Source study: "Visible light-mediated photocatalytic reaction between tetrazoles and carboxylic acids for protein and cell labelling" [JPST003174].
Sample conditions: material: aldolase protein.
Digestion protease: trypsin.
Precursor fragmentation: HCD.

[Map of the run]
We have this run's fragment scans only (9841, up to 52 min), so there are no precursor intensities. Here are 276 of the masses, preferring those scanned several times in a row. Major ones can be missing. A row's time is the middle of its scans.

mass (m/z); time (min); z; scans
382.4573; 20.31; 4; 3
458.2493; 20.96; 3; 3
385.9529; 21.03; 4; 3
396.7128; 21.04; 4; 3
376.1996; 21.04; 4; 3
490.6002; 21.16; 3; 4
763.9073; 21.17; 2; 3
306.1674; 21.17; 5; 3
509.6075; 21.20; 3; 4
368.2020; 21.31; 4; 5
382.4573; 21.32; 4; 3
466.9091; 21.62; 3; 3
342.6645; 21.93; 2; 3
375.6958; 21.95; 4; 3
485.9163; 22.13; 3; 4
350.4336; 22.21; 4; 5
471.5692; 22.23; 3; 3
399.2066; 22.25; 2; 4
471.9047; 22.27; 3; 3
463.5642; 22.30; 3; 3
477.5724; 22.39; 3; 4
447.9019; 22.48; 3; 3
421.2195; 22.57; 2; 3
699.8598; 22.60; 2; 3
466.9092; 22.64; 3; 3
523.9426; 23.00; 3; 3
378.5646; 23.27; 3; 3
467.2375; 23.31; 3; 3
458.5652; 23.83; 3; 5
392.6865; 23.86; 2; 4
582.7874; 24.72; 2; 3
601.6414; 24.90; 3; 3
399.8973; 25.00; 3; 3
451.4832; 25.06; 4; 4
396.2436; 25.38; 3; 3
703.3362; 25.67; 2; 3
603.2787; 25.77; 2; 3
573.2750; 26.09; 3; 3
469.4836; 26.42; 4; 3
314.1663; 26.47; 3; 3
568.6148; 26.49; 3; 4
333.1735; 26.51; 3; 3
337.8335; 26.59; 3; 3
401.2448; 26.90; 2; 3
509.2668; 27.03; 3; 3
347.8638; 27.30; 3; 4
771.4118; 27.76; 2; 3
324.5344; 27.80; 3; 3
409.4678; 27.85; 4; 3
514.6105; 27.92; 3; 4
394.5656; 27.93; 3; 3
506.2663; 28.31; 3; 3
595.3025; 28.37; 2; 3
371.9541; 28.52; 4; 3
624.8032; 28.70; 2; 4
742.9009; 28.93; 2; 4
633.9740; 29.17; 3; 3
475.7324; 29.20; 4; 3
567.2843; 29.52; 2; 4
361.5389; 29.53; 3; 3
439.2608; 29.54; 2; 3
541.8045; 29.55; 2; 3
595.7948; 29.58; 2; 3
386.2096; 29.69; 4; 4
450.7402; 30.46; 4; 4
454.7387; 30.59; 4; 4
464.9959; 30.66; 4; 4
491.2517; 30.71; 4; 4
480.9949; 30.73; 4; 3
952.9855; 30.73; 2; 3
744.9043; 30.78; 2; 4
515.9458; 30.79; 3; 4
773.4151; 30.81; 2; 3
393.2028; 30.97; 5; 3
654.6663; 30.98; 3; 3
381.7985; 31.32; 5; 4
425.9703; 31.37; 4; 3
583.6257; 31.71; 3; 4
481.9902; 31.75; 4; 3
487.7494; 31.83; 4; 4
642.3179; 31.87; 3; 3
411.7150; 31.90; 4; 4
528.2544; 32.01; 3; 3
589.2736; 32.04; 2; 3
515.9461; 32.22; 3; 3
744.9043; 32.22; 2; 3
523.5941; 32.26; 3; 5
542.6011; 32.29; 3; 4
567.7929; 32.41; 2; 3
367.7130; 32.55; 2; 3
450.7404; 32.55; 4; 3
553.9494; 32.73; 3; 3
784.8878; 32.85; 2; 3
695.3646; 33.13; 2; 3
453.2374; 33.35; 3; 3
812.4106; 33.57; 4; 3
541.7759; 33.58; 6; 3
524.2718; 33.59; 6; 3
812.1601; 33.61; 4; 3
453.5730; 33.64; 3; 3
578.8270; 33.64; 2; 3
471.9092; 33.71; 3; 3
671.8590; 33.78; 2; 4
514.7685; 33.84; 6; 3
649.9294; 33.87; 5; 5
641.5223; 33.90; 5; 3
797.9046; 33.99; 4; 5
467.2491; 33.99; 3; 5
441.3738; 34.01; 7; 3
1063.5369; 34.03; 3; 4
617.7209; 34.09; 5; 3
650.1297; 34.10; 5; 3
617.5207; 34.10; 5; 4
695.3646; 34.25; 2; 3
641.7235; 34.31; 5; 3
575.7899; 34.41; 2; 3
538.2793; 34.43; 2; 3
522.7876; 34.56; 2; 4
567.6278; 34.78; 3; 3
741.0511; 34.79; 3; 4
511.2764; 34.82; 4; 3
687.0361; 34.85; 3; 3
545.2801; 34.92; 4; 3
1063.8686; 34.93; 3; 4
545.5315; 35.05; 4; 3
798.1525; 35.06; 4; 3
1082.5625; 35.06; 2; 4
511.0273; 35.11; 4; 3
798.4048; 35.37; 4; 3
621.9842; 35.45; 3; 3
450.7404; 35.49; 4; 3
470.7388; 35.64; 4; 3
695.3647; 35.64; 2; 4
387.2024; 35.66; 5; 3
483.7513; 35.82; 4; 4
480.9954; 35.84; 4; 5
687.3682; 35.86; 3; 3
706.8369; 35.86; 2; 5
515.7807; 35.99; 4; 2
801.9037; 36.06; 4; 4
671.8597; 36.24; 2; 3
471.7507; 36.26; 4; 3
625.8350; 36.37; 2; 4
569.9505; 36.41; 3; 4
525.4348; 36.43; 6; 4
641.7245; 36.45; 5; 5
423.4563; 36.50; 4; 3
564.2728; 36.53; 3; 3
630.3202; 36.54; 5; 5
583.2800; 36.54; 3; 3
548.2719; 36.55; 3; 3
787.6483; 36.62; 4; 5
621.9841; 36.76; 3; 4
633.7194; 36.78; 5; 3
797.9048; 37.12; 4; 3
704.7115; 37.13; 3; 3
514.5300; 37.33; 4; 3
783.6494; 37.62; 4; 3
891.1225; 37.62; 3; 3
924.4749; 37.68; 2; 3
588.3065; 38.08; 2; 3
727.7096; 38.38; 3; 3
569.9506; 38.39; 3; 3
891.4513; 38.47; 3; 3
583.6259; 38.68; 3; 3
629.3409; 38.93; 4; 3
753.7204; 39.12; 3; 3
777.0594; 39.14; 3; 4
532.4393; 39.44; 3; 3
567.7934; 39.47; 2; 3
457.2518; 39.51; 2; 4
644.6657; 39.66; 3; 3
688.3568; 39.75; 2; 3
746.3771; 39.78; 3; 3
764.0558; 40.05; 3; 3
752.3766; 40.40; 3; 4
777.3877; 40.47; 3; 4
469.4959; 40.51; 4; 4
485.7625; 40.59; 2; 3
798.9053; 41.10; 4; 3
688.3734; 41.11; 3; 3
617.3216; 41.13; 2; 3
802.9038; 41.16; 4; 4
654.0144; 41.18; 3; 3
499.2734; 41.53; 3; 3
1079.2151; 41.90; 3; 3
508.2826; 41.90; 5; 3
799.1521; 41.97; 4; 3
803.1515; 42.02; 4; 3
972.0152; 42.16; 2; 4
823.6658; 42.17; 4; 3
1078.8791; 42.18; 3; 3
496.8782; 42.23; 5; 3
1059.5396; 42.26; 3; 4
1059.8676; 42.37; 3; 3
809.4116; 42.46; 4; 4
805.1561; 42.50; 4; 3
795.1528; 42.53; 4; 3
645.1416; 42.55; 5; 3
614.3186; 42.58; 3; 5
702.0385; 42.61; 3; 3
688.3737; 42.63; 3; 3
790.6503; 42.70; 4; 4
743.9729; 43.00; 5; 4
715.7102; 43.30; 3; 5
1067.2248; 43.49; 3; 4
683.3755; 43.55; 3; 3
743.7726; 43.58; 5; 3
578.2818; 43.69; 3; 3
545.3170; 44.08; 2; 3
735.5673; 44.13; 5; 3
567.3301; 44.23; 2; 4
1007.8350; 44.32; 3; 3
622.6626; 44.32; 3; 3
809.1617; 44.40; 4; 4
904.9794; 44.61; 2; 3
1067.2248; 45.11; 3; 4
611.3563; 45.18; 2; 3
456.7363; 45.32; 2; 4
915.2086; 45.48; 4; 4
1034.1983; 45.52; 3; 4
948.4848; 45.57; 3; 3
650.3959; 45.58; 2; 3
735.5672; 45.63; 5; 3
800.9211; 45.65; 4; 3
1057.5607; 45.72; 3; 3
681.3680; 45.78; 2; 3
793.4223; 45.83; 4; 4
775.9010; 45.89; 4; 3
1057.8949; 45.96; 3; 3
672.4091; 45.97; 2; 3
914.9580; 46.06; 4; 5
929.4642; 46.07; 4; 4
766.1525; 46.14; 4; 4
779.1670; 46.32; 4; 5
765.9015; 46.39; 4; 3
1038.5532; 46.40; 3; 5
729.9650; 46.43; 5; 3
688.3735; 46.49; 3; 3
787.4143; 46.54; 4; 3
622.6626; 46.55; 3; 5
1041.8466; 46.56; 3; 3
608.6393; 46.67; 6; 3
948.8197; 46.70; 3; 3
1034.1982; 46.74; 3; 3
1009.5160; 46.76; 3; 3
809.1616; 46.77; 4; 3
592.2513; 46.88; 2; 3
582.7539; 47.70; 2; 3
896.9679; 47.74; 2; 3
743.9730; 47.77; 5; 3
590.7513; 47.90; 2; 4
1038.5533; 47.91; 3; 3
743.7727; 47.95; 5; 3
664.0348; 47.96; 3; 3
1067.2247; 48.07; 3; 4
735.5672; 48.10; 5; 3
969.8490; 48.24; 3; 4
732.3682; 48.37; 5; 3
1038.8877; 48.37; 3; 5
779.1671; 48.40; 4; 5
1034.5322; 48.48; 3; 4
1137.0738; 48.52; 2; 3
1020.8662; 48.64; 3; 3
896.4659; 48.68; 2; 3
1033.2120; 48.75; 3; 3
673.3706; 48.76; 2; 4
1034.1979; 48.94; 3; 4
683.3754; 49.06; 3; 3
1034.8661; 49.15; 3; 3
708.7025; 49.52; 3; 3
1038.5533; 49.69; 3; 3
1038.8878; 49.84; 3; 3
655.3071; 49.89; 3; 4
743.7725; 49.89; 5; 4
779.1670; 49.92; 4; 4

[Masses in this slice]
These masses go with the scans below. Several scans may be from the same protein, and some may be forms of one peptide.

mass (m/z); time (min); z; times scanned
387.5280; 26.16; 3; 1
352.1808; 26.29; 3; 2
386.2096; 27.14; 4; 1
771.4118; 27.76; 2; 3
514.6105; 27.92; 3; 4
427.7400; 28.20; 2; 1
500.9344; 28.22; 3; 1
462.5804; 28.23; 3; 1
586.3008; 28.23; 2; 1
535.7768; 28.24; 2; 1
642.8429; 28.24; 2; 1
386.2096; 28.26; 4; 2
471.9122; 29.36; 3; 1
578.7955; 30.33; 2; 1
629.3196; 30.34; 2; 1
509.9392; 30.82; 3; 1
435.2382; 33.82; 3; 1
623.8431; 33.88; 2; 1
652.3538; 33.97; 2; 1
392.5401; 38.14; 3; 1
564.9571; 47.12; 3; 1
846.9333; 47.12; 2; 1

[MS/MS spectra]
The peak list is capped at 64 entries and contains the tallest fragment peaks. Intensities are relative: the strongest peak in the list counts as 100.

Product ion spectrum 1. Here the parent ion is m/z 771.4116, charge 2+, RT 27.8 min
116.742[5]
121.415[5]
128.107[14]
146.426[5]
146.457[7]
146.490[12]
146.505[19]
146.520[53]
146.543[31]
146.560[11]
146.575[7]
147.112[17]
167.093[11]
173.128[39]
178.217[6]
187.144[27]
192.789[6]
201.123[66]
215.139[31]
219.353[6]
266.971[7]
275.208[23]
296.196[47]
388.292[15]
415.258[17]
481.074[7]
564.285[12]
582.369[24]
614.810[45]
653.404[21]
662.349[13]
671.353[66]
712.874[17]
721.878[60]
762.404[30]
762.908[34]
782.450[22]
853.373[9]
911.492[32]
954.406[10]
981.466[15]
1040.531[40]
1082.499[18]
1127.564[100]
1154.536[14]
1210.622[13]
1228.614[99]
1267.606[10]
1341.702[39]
Top candidate: VTLTSEEEAH(+57.02)LKK
Match confidence: 0.90
Identified fragments: y1+ (147.112) | y2+ (275.208) | y3+ (388.292) | y4+ (582.369) | y5+ (653.404) | y6+ (782.450) | y7+ (911.492) | y8+ (1040.531) | y9+ (1127.564) | y9++ (564.285) | y10+ (1228.614) | y10++ (614.810) | y11+ (1341.702) | y11++ (671.353) | y12++ (721.878) | b2+ (201.123) | b4+ (415.258) | b10+ (1154.536) | b11+ (1267.606) | y10-H2O+ (1210.622) | y11-H2O++ (662.349) | y12-H2O++ (712.874) | b3-H2O+ (296.196) | a2+ (173.128) | parent-H2O++ (762.404) | parent-NH3++ (762.908) | internal TL-CO (187.144) | internal TL (215.139)

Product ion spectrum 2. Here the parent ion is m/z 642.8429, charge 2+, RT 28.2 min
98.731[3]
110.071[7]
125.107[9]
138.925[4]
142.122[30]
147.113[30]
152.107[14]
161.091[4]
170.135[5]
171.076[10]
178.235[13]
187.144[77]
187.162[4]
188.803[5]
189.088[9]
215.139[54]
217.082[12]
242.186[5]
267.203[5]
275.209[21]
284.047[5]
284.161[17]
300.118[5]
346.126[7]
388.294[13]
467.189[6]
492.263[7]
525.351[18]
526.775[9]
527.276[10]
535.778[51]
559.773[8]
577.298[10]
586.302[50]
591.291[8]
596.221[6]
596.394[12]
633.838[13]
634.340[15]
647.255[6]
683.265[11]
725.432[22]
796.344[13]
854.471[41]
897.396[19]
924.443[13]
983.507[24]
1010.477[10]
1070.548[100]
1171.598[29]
Compared with scan 1, the neutral mass is about 257.14 Da lighter. The peaks in common include that scan's y1+, y2+ and y3+. Shifted by that mass: that scan's b10+ to 897.396 (b8+ here), b11+ to 1010.477 (b9+ here).
Top candidate: LTSEEEAHLKK
Match confidence: 0.99
Identified fragments: y1+ (147.113) | y2+ (275.209) | y3+ (388.294) | y4+ (525.351) | y5+ (596.394) | y6+ (725.432) | y7+ (854.471) | y8+ (983.507) | y8++ (492.263) | y9+ (1070.548) | y9++ (535.778) | y10+ (1171.598) | y10++ (586.302) | b2+ (215.139) | b8+ (897.396) | b9+ (1010.477) | y9-H2O++ (526.775) | y10-H2O++ (577.298) | b3-H2O+ (284.161) | a2+ (187.144) | parent-H2O++ (633.838) | internal TS-CO (161.091) | internal TS-H2O (171.076) | internal TS (189.088) | internal SE (217.082) | internal LK (242.186) | internal SEE (346.126) | internal EEAH (467.189) | imm H (110.071) | y9-H2O++ M+1 (527.276) | parent-H2O++ M+1 (634.340)

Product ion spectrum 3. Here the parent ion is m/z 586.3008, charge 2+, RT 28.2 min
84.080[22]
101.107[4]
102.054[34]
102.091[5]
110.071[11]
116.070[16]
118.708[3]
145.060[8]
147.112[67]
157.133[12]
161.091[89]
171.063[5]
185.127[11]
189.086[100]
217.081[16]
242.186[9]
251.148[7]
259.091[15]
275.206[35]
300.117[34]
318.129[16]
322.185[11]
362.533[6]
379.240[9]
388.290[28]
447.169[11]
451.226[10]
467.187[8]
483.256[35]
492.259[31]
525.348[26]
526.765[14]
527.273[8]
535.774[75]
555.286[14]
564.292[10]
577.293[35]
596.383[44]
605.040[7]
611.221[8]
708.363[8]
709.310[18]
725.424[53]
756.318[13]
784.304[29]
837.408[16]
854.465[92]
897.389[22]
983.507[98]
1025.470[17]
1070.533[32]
Against scan 2, the neutral mass is about 113.08 Da lighter. Shared peaks include that scan's y4+, y5+, y6+, y7+, y8+, y8++, y9+ and y9++. Moved by the same mass: scan 2's b8+ to 784.304 (b7+ here), b9+ to 897.389 (b8+ here).
Top candidate: TSEEEAHLKK
Match confidence: 0.99
Identified fragments: y1+ (147.112) | y2+ (275.206) | y3+ (388.290) | y4+ (525.348) | y5+ (596.383) | y6+ (725.424) | y7+ (854.465) | y8+ (983.507) | y8++ (492.259) | y9+ (1070.533) | y9++ (535.774) | b2+ (189.086) | b3+ (318.129) | b4+ (447.169) | b7+ (784.304) | b8+ (897.389) | y8-H2O++ (483.256) | y9-H2O++ (526.765) | b3-H2O+ (300.117) | a2+ (161.091) | parent-H2O++ (577.293) | internal SE (217.081) | internal LK (242.186) | internal HL (251.148) | internal EE (259.091) | internal AHL (322.185) | internal HLK (379.240) | internal EAHL (451.226) | internal EEAH (467.187) | imm K-NH3 (84.080) | imm K (101.107) | imm E (102.054) | imm H (110.071)

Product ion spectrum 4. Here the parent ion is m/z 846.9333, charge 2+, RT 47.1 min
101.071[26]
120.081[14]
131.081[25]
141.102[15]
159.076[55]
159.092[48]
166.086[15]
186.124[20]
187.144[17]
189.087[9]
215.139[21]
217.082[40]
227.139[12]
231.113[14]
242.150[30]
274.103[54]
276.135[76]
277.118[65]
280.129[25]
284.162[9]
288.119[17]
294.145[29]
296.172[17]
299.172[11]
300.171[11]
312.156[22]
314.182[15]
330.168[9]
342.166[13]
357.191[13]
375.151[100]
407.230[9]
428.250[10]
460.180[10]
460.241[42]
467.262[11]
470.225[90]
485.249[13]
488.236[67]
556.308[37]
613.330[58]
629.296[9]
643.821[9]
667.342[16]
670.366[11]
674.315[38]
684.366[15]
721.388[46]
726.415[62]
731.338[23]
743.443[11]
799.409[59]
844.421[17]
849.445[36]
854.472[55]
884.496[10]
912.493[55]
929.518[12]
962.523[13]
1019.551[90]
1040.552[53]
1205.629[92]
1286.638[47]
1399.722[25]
Top candidate: SADTLWGIQK(+57.02)ELQF
Match confidence: 0.45
Runners-up: SADTLWGIQKE(+57.02)LQF (0.30)
Identified fragments (top candidate): y1+ (166.086) | y2+ (294.145) | y3+ (407.230) | y5+ (721.388) | y6+ (849.445) | y7+ (962.523) | y8+ (1019.551) | y9+ (1205.629) | b2+ (159.076) | b3+ (274.103) | b4+ (375.151) | b5+ (488.236) | b6+ (674.315) | b7+ (731.338) | b8+ (844.421) | b11+ (1286.638) | b11++ (643.821) | b12+ (1399.722) | y2-H2O+ (276.135) | y2-NH3+ (277.118) | b5-H2O+ (470.225) | a2+ (131.081) | a5+ (460.241) | internal TL-CO (187.144) | internal DT-CO (189.087) | internal TL (215.139) | internal DT (217.082) | internal IQ (242.150) | internal ADT (288.119) | internal GIQ (299.172) | internal LW (300.171) | internal DTL-H2O (312.156) | internal QK(+57.02) (314.182) | internal DTL (330.168) | internal LWG (357.191) | internal K(+57.02)EL (428.250) | internal WGIQ (485.249) | internal IQK(+57.02)E (556.308) | imm Q (101.071) | imm F (120.081) | imm W (159.092)

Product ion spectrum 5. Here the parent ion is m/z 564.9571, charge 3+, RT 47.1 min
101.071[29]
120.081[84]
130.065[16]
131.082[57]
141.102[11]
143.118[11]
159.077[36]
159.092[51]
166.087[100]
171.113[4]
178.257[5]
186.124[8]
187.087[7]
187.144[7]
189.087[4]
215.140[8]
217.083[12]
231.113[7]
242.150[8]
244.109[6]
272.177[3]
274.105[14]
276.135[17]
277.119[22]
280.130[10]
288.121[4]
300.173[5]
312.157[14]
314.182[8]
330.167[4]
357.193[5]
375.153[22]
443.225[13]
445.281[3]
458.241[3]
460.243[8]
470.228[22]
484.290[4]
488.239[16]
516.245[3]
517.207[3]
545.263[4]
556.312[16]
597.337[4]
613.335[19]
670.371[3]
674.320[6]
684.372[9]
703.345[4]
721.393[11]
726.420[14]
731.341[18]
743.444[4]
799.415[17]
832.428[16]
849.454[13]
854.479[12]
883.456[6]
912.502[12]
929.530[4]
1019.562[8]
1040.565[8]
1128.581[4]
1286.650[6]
Top candidate: SADTLWGIQK(+57.02)ELQF
Match confidence: 0.45
Runners-up: SADTLWGIQKE(+57.02)LQF (0.30)
Identified fragments (top candidate): y1+ (166.087) | y5+ (721.393) | y6+ (849.454) | y8+ (1019.562) | b2+ (159.077) | b3+ (274.105) | b4+ (375.153) | b5+ (488.239) | b6+ (674.320) | b7+ (731.341) | b11+ (1286.650) | y2-H2O+ (276.135) | y2-NH3+ (277.119) | y6-NH3+ (832.428) | b5-H2O+ (470.228) | a2+ (131.082) | a5+ (460.243) | a7+ (703.345) | internal GI-CO (143.118) | internal GI (171.113) | internal TL-CO (187.144) | internal DT-CO (189.087) | internal TL (215.140) | internal DT (217.083) | internal IQ (242.150) | internal WG (244.109) | internal LW-CO (272.177) | internal ADT (288.121) | internal LW (300.173) | internal DTL-H2O (312.157) | internal QK(+57.02) (314.182) | internal DTL (330.167) | internal LWG (357.193) | internal QK(+57.02)E (443.225) | internal TLWG (458.241) | internal GIQK(+57.02) (484.290) | internal IQK(+57.02)E (556.312) | imm Q (101.071) | imm F (120.081) | imm W (159.092)

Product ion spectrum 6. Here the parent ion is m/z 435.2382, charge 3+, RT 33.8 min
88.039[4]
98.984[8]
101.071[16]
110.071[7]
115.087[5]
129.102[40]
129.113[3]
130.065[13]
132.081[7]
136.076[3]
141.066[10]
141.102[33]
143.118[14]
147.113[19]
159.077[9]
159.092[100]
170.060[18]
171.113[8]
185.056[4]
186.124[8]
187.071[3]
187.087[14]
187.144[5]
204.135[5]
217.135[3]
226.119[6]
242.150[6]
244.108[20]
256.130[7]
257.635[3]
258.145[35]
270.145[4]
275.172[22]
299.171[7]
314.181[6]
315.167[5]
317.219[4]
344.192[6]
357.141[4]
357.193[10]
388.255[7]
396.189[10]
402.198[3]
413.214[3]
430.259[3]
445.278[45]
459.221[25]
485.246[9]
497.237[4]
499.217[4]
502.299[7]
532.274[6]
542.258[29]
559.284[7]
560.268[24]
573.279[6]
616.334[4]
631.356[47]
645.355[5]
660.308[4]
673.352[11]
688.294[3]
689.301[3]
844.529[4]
Top candidate: (+57.02)-KSADTLWGIQK
Match confidence: 0.60
Runners-up: K(+57.02)SADTLWGIQK (0.30)
Identified fragments (top candidate): y1+ (147.113) | y2+ (275.172) | y3+ (388.255) | y4+ (445.278) | y5+ (631.356) | b1+ (186.124) | b3+ (344.192) | b4+ (459.221) | b5+ (560.268) | b6+ (673.352) | y1-H2O+ (129.102) | y2-NH3+ (258.145) | b2-NH3+ (256.130) | b5-H2O+ (542.258) | a5+ (532.274) | a6+ (645.355) | internal SA-H2O (141.066) | internal GI-CO (143.118) | internal SA (159.077) | internal GI (171.113) | internal AD (187.071) | internal IQ (242.150) | internal WG (244.108) | internal GIQ (299.171) | internal LWG (357.193) | imm D (88.039) | imm Q (101.071) | imm W (159.092)

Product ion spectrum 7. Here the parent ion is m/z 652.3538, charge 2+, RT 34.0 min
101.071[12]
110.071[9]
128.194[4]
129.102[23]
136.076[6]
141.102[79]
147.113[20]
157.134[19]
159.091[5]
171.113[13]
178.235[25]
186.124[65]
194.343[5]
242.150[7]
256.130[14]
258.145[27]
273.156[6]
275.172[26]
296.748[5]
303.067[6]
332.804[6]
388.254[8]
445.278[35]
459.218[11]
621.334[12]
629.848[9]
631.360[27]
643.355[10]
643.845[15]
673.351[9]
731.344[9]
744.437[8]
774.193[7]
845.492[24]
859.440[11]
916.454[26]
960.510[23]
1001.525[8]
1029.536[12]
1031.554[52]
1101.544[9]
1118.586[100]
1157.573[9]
Top candidate: (+57.02)-KSADTLWGIQK
Match confidence: 0.50
Runners-up: K(+57.02)SADTLWGIQK (0.35)
Identified fragments (top candidate): y1+ (147.113) | y2+ (275.172) | y3+ (388.254) | y4+ (445.278) | y5+ (631.360) | y6+ (744.437) | y7+ (845.492) | y8+ (960.510) | y9+ (1031.554) | y10+ (1118.586) | b1+ (186.124) | b2+ (273.156) | b4+ (459.218) | b6+ (673.351) | b7+ (859.440) | b8+ (916.454) | b9+ (1029.536) | y1-H2O+ (129.102) | y2-NH3+ (258.145) | y10-NH3+ (1101.544) | b2-NH3+ (256.130) | parent-H2O++ (643.355) | parent-NH3++ (643.845) | internal GI (171.113) | internal IQ (242.150) | imm Q (101.071) | imm W (159.091)

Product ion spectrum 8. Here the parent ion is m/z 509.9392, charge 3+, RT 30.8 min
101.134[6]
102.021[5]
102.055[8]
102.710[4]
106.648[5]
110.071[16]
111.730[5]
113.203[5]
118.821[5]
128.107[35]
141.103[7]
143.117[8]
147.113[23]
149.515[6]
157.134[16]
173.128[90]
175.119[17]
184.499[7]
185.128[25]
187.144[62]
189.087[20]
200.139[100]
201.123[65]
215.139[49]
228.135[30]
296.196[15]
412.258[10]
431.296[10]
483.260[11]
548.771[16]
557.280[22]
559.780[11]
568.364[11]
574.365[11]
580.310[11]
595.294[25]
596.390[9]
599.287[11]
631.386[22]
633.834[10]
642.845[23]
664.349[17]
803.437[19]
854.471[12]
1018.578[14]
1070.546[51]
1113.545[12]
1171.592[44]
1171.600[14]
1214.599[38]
Relative to scan 1, this peptide measures about 14.01 Da lighter. The peaks in common include scan 1's b2+ and y1+. Moved by the same mass, divided by the ion's charge: scan 1's y9+ to 1113.545, y9++ to 557.280, y10+ to 1214.599, y11++ to 664.349.
Top candidate: VTLTSEEEAHLK(+43.01)K
Match confidence: 0.85
Identified fragments: y1+ (147.113) | y3+ (431.296) | y9+ (1113.545) | y9++ (557.280) | y10+ (1214.599) | y11++ (664.349) | b2+ (201.123) | y9-NH3++ (548.771) | y10-NH3++ (599.287) | b3-H2O+ (296.196) | a2+ (173.128) | imm E (102.055) | imm H (110.071)

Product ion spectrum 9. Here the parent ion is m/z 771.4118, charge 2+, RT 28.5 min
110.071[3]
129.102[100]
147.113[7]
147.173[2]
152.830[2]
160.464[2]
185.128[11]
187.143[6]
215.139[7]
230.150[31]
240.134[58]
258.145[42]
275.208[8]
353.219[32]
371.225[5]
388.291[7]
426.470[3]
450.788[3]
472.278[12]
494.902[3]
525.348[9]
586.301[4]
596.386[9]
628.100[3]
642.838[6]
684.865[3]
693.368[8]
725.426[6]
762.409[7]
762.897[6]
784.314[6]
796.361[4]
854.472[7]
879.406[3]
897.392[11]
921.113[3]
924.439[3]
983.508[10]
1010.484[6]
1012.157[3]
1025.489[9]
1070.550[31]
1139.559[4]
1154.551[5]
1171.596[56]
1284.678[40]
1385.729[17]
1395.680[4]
Same precursor as scan 1. A modification may sit on another residue here, which would move the fragments between the two sites. The peaks in common include scan 1's y1+, y2+ and y3+.
Top candidate: (+57.02)-VTLTSEEEAHLKK
Match confidence: 0.80
Identified fragments: y1+ (147.113) | y2+ (275.208) | y3+ (388.291) | y4+ (525.348) | y5+ (596.386) | y6+ (725.426) | y7+ (854.472) | y8+ (983.508) | y9+ (1070.550) | y10+ (1171.596) | y10++ (586.301) | y11+ (1284.678) | y11++ (642.838) | y12+ (1385.729) | y12++ (693.368) | b2+ (258.145) | b3+ (371.225) | b4+ (472.278) | b2-H2O+ (240.134) | b3-H2O+ (353.219) | a1+ (129.102) | a2+ (230.150) | parent-H2O++ (762.409) | parent-NH3++ (762.897) | internal TL-CO (187.143) | internal TL (215.139) | imm H (110.071)

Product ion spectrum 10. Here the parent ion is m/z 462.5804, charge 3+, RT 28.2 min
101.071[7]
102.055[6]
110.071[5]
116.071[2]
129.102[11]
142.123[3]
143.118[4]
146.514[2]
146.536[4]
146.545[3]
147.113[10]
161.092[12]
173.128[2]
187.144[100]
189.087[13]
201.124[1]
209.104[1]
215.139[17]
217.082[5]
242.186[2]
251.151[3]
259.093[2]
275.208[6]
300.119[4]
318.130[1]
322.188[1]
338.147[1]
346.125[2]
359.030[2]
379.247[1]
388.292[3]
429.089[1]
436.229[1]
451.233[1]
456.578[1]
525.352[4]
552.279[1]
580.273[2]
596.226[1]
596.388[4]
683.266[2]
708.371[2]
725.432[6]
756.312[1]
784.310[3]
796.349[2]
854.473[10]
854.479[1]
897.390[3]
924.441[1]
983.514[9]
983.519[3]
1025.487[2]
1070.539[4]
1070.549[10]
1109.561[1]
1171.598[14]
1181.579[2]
Compared with scan 2, this peptide measures about 101.05 Da heavier. Shared peaks include scan 2's y3+, y4+, y5+, y6+, y7+, y8+, y9+ and y10+.
Top candidate: TLTSEEEAHLKK
Match confidence: 0.99
Identified fragments: y1+ (147.113) | y2+ (275.208) | y3+ (388.292) | y4+ (525.352) | y5+ (596.388) | y6+ (725.432) | y7+ (854.473) | y8+ (983.514) | y9+ (1070.549) | y10+ (1171.598) | b2+ (215.139) | y1-H2O+ (129.102) | a2+ (187.144) | parent-H2O+++ (456.578) | internal TS-CO (161.092) | internal TS (189.087) | internal AH (209.104) | internal SE (217.082) | internal LK (242.186) | internal HL (251.151) | internal EE (259.093) | internal TSE-H2O (300.119) | internal TSE (318.130) | internal AHL (322.188) | internal EAH (338.147) | internal SEE (346.125) | internal HLK (379.247) | internal EAHL (451.233) | imm E (102.055) | imm H (110.071)

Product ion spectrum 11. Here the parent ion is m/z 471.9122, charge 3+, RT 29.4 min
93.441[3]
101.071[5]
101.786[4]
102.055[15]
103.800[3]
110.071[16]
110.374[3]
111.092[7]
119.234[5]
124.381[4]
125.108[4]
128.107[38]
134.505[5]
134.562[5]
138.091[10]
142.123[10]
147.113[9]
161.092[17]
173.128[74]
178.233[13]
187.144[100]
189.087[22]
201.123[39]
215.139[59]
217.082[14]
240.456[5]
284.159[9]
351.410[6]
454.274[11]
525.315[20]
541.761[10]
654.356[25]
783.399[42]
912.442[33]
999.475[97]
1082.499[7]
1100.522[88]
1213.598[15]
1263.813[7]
Against scan 1, this peptide measures about 128.09 Da lighter. Shared peaks include that scan's b2+ and y1+. Moved by the same mass: scan 1's y4+ to 454.274 (y3+ here), y5+ to 525.315 (y4+ here), y6+ to 654.356 (y5+ here), y7+ to 783.399 (y6+ here), y8+ to 912.442 (y7+ here).
Top candidate: VTLTSEEEAH(+57.02)LK
Match confidence: 0.70
Identified fragments: y1+ (147.113) | y3+ (454.274) | y4+ (525.315) | y5+ (654.356) | y6+ (783.399) | y7+ (912.442) | y8+ (999.475) | y9+ (1100.522) | y10+ (1213.598) | b2+ (201.123) | y9-H2O++ (541.761) | a2+ (173.128) | internal TS-CO (161.092) | internal TL-CO (187.144) | internal TS (189.087) | internal TL (215.139) | internal SE (217.082) | imm E (102.055) | imm H (110.071)

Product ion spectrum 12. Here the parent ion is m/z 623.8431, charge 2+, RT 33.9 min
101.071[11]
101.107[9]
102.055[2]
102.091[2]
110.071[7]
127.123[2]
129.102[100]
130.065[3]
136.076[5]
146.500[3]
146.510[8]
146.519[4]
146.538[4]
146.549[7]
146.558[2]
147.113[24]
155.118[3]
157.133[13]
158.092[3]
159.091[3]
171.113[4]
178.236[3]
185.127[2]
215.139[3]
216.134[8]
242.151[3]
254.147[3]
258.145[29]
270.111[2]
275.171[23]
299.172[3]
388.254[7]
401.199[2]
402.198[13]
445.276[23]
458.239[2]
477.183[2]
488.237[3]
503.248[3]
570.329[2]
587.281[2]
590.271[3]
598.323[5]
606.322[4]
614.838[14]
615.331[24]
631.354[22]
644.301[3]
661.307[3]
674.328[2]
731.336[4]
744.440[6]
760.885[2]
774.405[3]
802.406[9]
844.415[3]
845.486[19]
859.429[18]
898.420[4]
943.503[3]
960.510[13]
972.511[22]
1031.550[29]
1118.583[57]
Top candidate: KSADTLWGIQK
Match confidence: 0.99
Identified fragments: y1+ (147.113) | y2+ (275.171) | y3+ (388.254) | y4+ (445.276) | y5+ (631.354) | y6+ (744.440) | y7+ (845.486) | y8+ (960.510) | y9+ (1031.550) | y10+ (1118.583) | b2+ (216.134) | b4+ (402.198) | b5+ (503.248) | b7+ (802.406) | b8+ (859.429) | b9+ (972.511) | y1-H2O+ (129.102) | y2-NH3+ (258.145) | b6-H2O+ (598.323) | a1+ (101.107) | parent-H2O++ (614.838) | parent-NH3++ (615.331) | internal GI (171.113) | internal TL (215.139) | internal IQ (242.151) | internal GIQ (299.172) | internal ADTL (401.199) | internal TLWG (458.239) | imm Q (101.071) | imm W (159.091)

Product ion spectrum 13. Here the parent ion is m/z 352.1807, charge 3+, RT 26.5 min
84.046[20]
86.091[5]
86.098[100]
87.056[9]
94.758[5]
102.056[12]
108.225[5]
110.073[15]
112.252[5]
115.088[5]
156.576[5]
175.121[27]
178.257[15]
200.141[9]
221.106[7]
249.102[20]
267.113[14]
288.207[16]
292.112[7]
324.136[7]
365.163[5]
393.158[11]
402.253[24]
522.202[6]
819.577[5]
Top candidate: EHGSELNLR
Match confidence: 0.85
Runners-up: HGESELNLR (0.15)
Identified fragments (top candidate): y1+ (175.121) | y2+ (288.207) | y3+ (402.253) | b2+ (267.113) | b3+ (324.136) | b2-H2O+ (249.102) | b4-H2O+ (393.158) | b5-H2O+ (522.202) | a1+ (102.056) | imm E-H2O (84.046) | imm L/I (86.098) | imm N (87.056) | imm H (110.073)

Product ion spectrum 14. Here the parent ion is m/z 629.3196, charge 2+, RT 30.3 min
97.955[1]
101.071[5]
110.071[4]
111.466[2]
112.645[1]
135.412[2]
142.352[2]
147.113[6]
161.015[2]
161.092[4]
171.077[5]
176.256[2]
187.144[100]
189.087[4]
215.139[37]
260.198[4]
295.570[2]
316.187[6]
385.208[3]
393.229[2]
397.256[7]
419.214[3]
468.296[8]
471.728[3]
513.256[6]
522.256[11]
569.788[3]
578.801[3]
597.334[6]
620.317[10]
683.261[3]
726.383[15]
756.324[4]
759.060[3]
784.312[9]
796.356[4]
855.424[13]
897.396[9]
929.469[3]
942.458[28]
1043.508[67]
Against scan 10, the neutral mass is about 128.09 Da lighter. Shared peaks include that scan's b2+ and y1+. Shifted by that mass: scan 10's y3+ to 260.198 (y2+ here), y4+ to 397.256 (y3+ here), y5+ to 468.296 (y4+ here), y6+ to 597.334 (y5+ here), y7+ to 726.383 (y6+ here).
Top candidate: TLTSEEEAHLK
Match confidence: 0.99
Identified fragments: y1+ (147.113) | y2+ (260.198) | y3+ (397.256) | y4+ (468.296) | y5+ (597.334) | y6+ (726.383) | y7+ (855.424) | y8+ (942.458) | y8++ (471.728) | y9+ (1043.508) | y9++ (522.256) | y10++ (578.801) | b2+ (215.139) | b3+ (316.187) | y7-H2O++ (419.214) | y9-H2O++ (513.256) | y10-H2O++ (569.788) | b4-H2O+ (385.208) | a2+ (187.144) | parent-H2O++ (620.317) | internal TS-CO (161.092) | internal TS-H2O (171.077) | internal TS (189.087) | imm H (110.071)

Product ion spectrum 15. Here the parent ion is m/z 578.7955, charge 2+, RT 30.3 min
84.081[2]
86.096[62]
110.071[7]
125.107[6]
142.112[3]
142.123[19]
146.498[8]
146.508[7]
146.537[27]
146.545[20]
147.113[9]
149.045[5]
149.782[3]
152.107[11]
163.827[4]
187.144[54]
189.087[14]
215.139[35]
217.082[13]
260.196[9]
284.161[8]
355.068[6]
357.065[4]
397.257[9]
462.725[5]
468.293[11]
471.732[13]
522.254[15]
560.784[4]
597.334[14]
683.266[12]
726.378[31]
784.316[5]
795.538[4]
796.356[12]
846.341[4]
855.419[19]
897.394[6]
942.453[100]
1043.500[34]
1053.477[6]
Relative to scan 14, this peptide measures about 101.05 Da lighter. Recurring here: that scan's y4+, y5+, y6+, y7+, y8+, y8++, y9+ and y9++. Moved by the same mass: scan 14's b3+ to 215.139 (b2+ here).
Top candidate: LTSEEEAHLK
Match confidence: 0.99
Identified fragments: y1+ (147.113) | y2+ (260.196) | y3+ (397.257) | y4+ (468.293) | y5+ (597.334) | y6+ (726.378) | y7+ (855.419) | y8+ (942.453) | y8++ (471.732) | y9+ (1043.500) | y9++ (522.254) | b2+ (215.139) | b8+ (897.394) | y8-H2O++ (462.725) | b3-H2O+ (284.161) | a2+ (187.144) | internal TS (189.087) | internal SE (217.082) | imm K-NH3 (84.081) | imm L/I (86.096) | imm H (110.071)

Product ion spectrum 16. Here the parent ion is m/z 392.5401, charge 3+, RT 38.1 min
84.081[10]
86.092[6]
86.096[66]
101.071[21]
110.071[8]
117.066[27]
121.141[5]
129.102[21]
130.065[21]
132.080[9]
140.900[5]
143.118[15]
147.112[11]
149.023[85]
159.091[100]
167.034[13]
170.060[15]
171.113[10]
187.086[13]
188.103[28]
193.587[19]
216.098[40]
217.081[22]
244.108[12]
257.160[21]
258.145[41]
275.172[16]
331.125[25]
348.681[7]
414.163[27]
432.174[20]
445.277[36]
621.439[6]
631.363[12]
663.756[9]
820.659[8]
Compared with scan 12, this peptide measures about 71.07 Da lighter. Recurring here: that scan's y1+, y2+, y4+ and y5+. Shifted by that mass: that scan's b4+ to 331.125 (b3+ here), b5+ to 432.174 (b4+ here).
Top candidate: (+57.02)-SADTLWGIQK
Match confidence: 0.70
Identified fragments: y1+ (147.112) | y2+ (275.172) | y4+ (445.277) | y5+ (631.363) | b2+ (216.098) | b3+ (331.125) | b4+ (432.174) | y1-H2O+ (129.102) | y2-H2O+ (257.160) | y2-NH3+ (258.145) | b4-H2O+ (414.163) | a1+ (117.066) | a2+ (188.103) | internal GI-CO (143.118) | internal GI (171.113) | internal DT (217.081) | internal WG (244.108) | imm K-NH3 (84.081) | imm L/I (86.096) | imm Q (101.071) | imm W (159.091)

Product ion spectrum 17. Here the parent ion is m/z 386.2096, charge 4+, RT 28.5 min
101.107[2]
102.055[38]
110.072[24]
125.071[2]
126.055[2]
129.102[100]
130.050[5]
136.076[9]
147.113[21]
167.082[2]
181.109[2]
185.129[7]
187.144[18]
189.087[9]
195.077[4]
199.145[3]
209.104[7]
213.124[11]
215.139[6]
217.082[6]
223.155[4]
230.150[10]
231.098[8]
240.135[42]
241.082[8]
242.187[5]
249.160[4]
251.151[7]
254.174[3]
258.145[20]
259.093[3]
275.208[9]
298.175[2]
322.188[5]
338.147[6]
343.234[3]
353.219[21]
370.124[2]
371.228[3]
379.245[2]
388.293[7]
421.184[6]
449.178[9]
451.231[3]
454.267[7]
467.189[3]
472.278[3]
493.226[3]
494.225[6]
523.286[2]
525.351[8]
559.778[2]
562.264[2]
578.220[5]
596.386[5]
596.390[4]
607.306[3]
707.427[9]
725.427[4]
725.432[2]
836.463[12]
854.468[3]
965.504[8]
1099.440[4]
Same neutral mass as scan 1, in a different charge state. A modification may sit on another residue here, which would move the fragments between the two sites. The peaks in common include that scan's y1+, y2+ and y3+.
Top candidate: (+57.02)-VTLTSEEEAHLKK
Match confidence: 0.75
Identified fragments: y1+ (147.113) | y2+ (275.208) | y3+ (388.293) | y4+ (525.351) | y5+ (596.390) | y6+ (725.432) | y7+ (854.468) | b2+ (258.145) | b3+ (371.228) | b4+ (472.278) | y6-H2O+ (707.427) | y7-H2O+ (836.463) | y8-H2O+ (965.504) | b2-H2O+ (240.135) | b3-H2O+ (353.219) | b4-H2O+ (454.267) | a1+ (129.102) | a2+ (230.150) | a3+ (343.234) | internal AH-CO (181.109) | internal TL-CO (187.144) | internal TS (189.087) | internal AH (209.104) | internal TL (215.139) | internal SE (217.082) | internal HL-CO (223.155) | internal EE-CO (231.098) | internal EE-H2O (241.082) | internal LK (242.187) | internal HL (251.151) | internal EE (259.093) | internal AHL (322.188) | internal EAH (338.147) | internal HLK (379.245) | internal EAHL (451.231) | internal EEAH (467.189) | imm K (101.107) | imm E (102.055) | imm H (110.072)

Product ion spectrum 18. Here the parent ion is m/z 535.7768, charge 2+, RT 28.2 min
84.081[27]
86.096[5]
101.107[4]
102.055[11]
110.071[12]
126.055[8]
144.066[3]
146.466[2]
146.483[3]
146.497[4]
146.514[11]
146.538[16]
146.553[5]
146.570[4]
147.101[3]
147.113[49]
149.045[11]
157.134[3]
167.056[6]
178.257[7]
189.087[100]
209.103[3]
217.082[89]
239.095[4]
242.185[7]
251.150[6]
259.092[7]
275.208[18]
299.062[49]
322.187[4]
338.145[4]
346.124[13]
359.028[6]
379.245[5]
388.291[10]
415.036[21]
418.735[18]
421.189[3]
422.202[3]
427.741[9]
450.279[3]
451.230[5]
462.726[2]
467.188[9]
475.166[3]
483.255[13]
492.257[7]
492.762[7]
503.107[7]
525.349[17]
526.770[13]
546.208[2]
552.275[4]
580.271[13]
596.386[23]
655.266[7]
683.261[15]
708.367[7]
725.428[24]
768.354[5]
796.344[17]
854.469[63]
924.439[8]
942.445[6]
Compared with scan 3, this peptide measures about 101.05 Da lighter. Recurring here: scan 3's y1+, y2+, y3+, y4+, y5+, y6+, y7+ and y8++. Shifted by that mass: scan 3's b3+ to 217.082 (b2+ here), b4+ to 346.124 (b3+ here), b7+ to 683.261 (b6+ here), b8+ to 796.344 (b7+ here).
Top candidate: SEEEAHLKK
Match confidence: 0.99
Identified fragments: y1+ (147.113) | y2+ (275.208) | y3+ (388.291) | y4+ (525.349) | y5+ (596.386) | y6+ (725.428) | y7+ (854.469) | y7++ (427.741) | y8++ (492.257) | b2+ (217.082) | b3+ (346.124) | b4+ (475.166) | b5+ (546.208) | b6+ (683.261) | b7+ (796.344) | b8+ (924.439) | b8++ (462.726) | y7-H2O++ (418.735) | y8-H2O++ (483.255) | a2+ (189.087) | a6+ (655.266) | a7+ (768.354) | parent-H2O++ (526.770) | internal AH (209.103) | internal LK (242.185) | internal HL (251.150) | internal EE (259.092) | internal AHL (322.187) | internal EAH (338.145) | internal HLK (379.245) | internal AHLK (450.279) | internal EAHL (451.230) | internal EEAH (467.188) | imm K-NH3 (84.081) | imm L/I (86.096) | imm K (101.107) | imm E (102.055) | imm H (110.071) | y8++ M+1 (492.762)

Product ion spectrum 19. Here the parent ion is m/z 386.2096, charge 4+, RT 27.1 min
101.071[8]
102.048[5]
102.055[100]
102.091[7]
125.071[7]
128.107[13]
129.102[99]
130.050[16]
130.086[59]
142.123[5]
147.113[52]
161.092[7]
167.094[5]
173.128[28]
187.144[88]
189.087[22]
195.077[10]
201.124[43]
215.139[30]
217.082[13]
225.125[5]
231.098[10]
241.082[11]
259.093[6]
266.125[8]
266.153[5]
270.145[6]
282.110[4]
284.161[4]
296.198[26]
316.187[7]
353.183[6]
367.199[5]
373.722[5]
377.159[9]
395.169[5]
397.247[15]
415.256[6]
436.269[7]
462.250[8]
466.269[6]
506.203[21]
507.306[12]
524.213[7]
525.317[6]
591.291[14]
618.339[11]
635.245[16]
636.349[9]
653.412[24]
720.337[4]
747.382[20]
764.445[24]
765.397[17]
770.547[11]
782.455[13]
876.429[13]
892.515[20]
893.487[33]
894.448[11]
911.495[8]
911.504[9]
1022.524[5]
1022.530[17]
Top candidate: VTLTSEEEAH(+57.02)LKK
Match confidence: 0.45
Runners-up: VTLTSEEEAHLK(+57.02)K (0.25)
Identified fragments (top candidate): y1+ (147.113) | y5+ (653.412) | y6+ (782.455) | y7+ (911.495) | b2+ (201.124) | b4+ (415.256) | y1-H2O+ (129.102) | y1-NH3+ (130.086) | y6-H2O+ (764.445) | y7-H2O+ (893.487) | y8-H2O+ (1022.524) | b3-H2O+ (296.198) | b4-H2O+ (397.247) | a2+ (173.128) | internal TLT (316.187) | internal EAH(+57.02)-H2O (377.159) | internal EAH(+57.02) (395.169) | internal H(+57.02)LK (436.269) | internal AH(+57.02)LK (507.306) | internal EEAH(+57.02) (524.213) | imm E (102.055)

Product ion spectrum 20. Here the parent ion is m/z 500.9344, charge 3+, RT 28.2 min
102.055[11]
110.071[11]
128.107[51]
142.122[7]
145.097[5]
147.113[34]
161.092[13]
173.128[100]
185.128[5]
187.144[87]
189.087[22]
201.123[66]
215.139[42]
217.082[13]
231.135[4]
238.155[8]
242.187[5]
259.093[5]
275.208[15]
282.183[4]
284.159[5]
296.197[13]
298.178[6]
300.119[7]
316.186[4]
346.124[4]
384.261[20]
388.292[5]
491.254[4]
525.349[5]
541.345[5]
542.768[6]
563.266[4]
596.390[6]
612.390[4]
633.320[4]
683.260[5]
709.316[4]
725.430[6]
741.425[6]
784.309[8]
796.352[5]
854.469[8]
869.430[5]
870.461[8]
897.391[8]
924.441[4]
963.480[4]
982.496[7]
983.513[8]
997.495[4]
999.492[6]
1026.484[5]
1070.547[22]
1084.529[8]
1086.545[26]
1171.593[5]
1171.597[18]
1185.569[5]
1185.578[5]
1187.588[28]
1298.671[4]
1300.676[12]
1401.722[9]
Top candidate: no confident match

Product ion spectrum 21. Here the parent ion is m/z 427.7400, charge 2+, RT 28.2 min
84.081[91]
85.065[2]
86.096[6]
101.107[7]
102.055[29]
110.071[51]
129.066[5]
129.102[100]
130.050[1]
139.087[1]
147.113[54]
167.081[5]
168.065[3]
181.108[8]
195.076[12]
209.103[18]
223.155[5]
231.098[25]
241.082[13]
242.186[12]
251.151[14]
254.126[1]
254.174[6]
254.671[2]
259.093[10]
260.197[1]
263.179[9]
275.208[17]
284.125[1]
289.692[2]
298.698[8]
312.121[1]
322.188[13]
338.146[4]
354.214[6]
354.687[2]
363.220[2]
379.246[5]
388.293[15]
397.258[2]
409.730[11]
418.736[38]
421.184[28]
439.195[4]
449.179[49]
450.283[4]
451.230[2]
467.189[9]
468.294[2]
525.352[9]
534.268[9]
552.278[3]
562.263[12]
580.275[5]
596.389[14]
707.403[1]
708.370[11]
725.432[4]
Against scan 18, the neutral mass is about 216.07 Da lighter. Shared peaks include that scan's y1+, y2+, y3+, y4+, y5+ and y6+. Moved by the same mass, divided by the ion's charge: that scan's b4+ to 259.093 (b2+ here), b6+ to 467.189 (b4+ here), b7+ to 580.275 (b5+ here), b8+ to 708.370 (b6+ here), b8++ to 354.687 (b6++ here).
Top candidate: EEAHLKK
Match confidence: 0.99
Identified fragments: y1+ (147.113) | y2+ (275.208) | y3+ (388.293) | y4+ (525.352) | y4++ (263.179) | y5+ (596.389) | y5++ (298.698) | y6+ (725.432) | y6++ (363.220) | b2+ (259.093) | b4+ (467.189) | b5+ (580.275) | b6+ (708.370) | b6++ (354.687) | y1-H2O+ (129.102) | y6-H2O++ (354.214) | b2-H2O+ (241.082) | b3-H2O+ (312.121) | b4-H2O+ (449.179) | b5-H2O+ (562.263) | a1+ (102.055) | a2+ (231.098) | a4+ (439.195) | a5+ (552.278) | parent-H2O++ (418.736) | internal AH-CO (181.108) | internal AH (209.103) | internal HL-CO (223.155) | internal LK (242.186) | internal HL (251.151) | internal AHL (322.188) | internal EAH (338.146) | internal HLK (379.246) | internal AHLK (450.283) | internal EAHL (451.230) | imm K-NH3 (84.081) | imm L/I (86.096) | imm K (101.107) | imm H (110.071)

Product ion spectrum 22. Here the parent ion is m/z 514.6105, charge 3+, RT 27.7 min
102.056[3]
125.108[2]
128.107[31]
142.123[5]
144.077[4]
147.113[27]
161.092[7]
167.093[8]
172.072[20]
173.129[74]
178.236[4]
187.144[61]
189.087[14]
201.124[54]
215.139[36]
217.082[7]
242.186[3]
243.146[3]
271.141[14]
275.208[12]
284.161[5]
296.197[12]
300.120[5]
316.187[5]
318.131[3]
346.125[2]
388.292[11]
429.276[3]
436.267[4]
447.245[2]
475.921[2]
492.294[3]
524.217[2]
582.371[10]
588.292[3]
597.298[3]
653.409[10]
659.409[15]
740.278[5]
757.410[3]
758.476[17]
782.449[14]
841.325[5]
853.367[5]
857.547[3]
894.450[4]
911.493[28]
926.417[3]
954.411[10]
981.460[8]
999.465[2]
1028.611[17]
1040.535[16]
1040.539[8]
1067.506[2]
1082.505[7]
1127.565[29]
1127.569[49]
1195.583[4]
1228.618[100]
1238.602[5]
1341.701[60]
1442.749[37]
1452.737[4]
The same neutral mass as scan 1, in a different charge state and at about the same time. The peaks in common include that scan's y4+, y5+, y6+, y7+, y8+, y9+, y10+ and y11+.
Top candidate: VTLTSEEEAH(+57.02)LKK
Match confidence: 0.90
Identified fragments: y1+ (147.113) | y2+ (275.208) | y3+ (388.292) | y4+ (582.371) | y5+ (653.409) | y6+ (782.449) | y7+ (911.493) | y8+ (1040.539) | y9+ (1127.569) | y10+ (1228.618) | y11+ (1341.701) | y12+ (1442.749) | b2+ (201.124) | y7-H2O++ (447.245) | b3-H2O+ (296.197) | a2+ (173.129) | internal TS-CO (161.092) | internal TL-CO (187.144) | internal TS (189.087) | internal TL (215.139) | internal SE (217.082) | internal LK (242.186) | internal TSE-H2O (300.120) | internal TLT (316.187) | internal TSE (318.131) | internal SEE (346.125) | internal H(+57.02)LK (436.267) | imm E (102.056)

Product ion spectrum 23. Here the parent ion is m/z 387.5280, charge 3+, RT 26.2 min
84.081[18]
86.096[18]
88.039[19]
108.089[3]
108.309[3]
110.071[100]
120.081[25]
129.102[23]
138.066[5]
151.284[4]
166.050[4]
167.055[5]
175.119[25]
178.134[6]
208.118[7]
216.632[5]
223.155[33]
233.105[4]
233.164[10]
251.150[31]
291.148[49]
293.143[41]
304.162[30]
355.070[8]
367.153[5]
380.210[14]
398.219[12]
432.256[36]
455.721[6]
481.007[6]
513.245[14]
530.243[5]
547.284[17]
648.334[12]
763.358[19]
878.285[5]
Top candidate: HLFDTDKER
Match confidence: 0.99
Identified fragments: y1+ (175.119) | y2+ (304.162) | y3+ (432.256) | y3++ (216.632) | y4+ (547.284) | y5+ (648.334) | y6+ (763.358) | y7++ (455.721) | b2+ (251.150) | b3+ (398.219) | b4+ (513.245) | y3-NH3++ (208.118) | b3-H2O+ (380.210) | a2+ (223.155) | imm K-NH3 (84.081) | imm L/I (86.096) | imm D (88.039) | imm H (110.071) | imm F (120.081)

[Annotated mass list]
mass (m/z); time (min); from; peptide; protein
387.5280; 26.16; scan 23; HLFDTDKER; GPI
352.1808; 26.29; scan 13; EHGSELNLR; GPI
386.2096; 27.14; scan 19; VTLTSEEEAH(+57.02)LKK (only a guess); LDHA, if the peptide is right
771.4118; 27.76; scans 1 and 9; VTLTSEEEAH(+57.02)LKK; LDHA
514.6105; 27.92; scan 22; VTLTSEEEAH(+57.02)LKK; LDHA
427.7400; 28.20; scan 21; EEAHLKK; LDHA
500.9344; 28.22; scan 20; no label; -
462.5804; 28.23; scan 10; TLTSEEEAHLKK; LDHA
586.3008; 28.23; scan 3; TSEEEAHLKK; LDHA
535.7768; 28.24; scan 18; SEEEAHLKK; LDHA
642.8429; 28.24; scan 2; LTSEEEAHLKK; LDHA
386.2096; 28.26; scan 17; (+57.02)-VTLTSEEEAHLKK (uncertain); LDHA, if the peptide is right
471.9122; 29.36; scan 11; VTLTSEEEAH(+57.02)LK (uncertain); LDHA, if the peptide is right
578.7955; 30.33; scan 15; LTSEEEAHLK; LDHA
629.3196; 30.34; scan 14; TLTSEEEAHLK; LDHA
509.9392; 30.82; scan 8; VTLTSEEEAHLK(+43.01)K; LDHA
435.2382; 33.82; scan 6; (+57.02)-KSADTLWGIQK (site uncertain); LDHA (or a close relative)
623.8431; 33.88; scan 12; KSADTLWGIQK; LDHA (or a close relative)
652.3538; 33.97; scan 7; (+57.02)-KSADTLWGIQK (site uncertain); LDHA (or a close relative)
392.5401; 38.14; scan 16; (+57.02)-SADTLWGIQK (uncertain); LDHA (or a close relative), if the peptide is right
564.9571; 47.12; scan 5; SADTLWGIQK(+57.02)ELQF (only a guess); LDHA, if the peptide is right
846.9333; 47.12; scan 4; SADTLWGIQK(+57.02)ELQF (only a guess); LDHA, if the peptide is right

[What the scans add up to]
- Scans 1, 2, 3, 6, 7, 8, 10, 12, 14, 15, 18, 21 and 22: 9 peptides of L-lactate dehydrogenase A chain (LDHA, P13491). These scans cover residues 306-328 of its 332 residues. 1 of the peptides could also come from a close relative. Scans 4, 5, 9, 11, 16, 17 and 19 may belong here too.
- Scans 13 and 23: 2 peptides of Glucose-6-phosphate isomerase (GPI, Q9N1E2). These scans cover residues 19-36 of its 558 residues.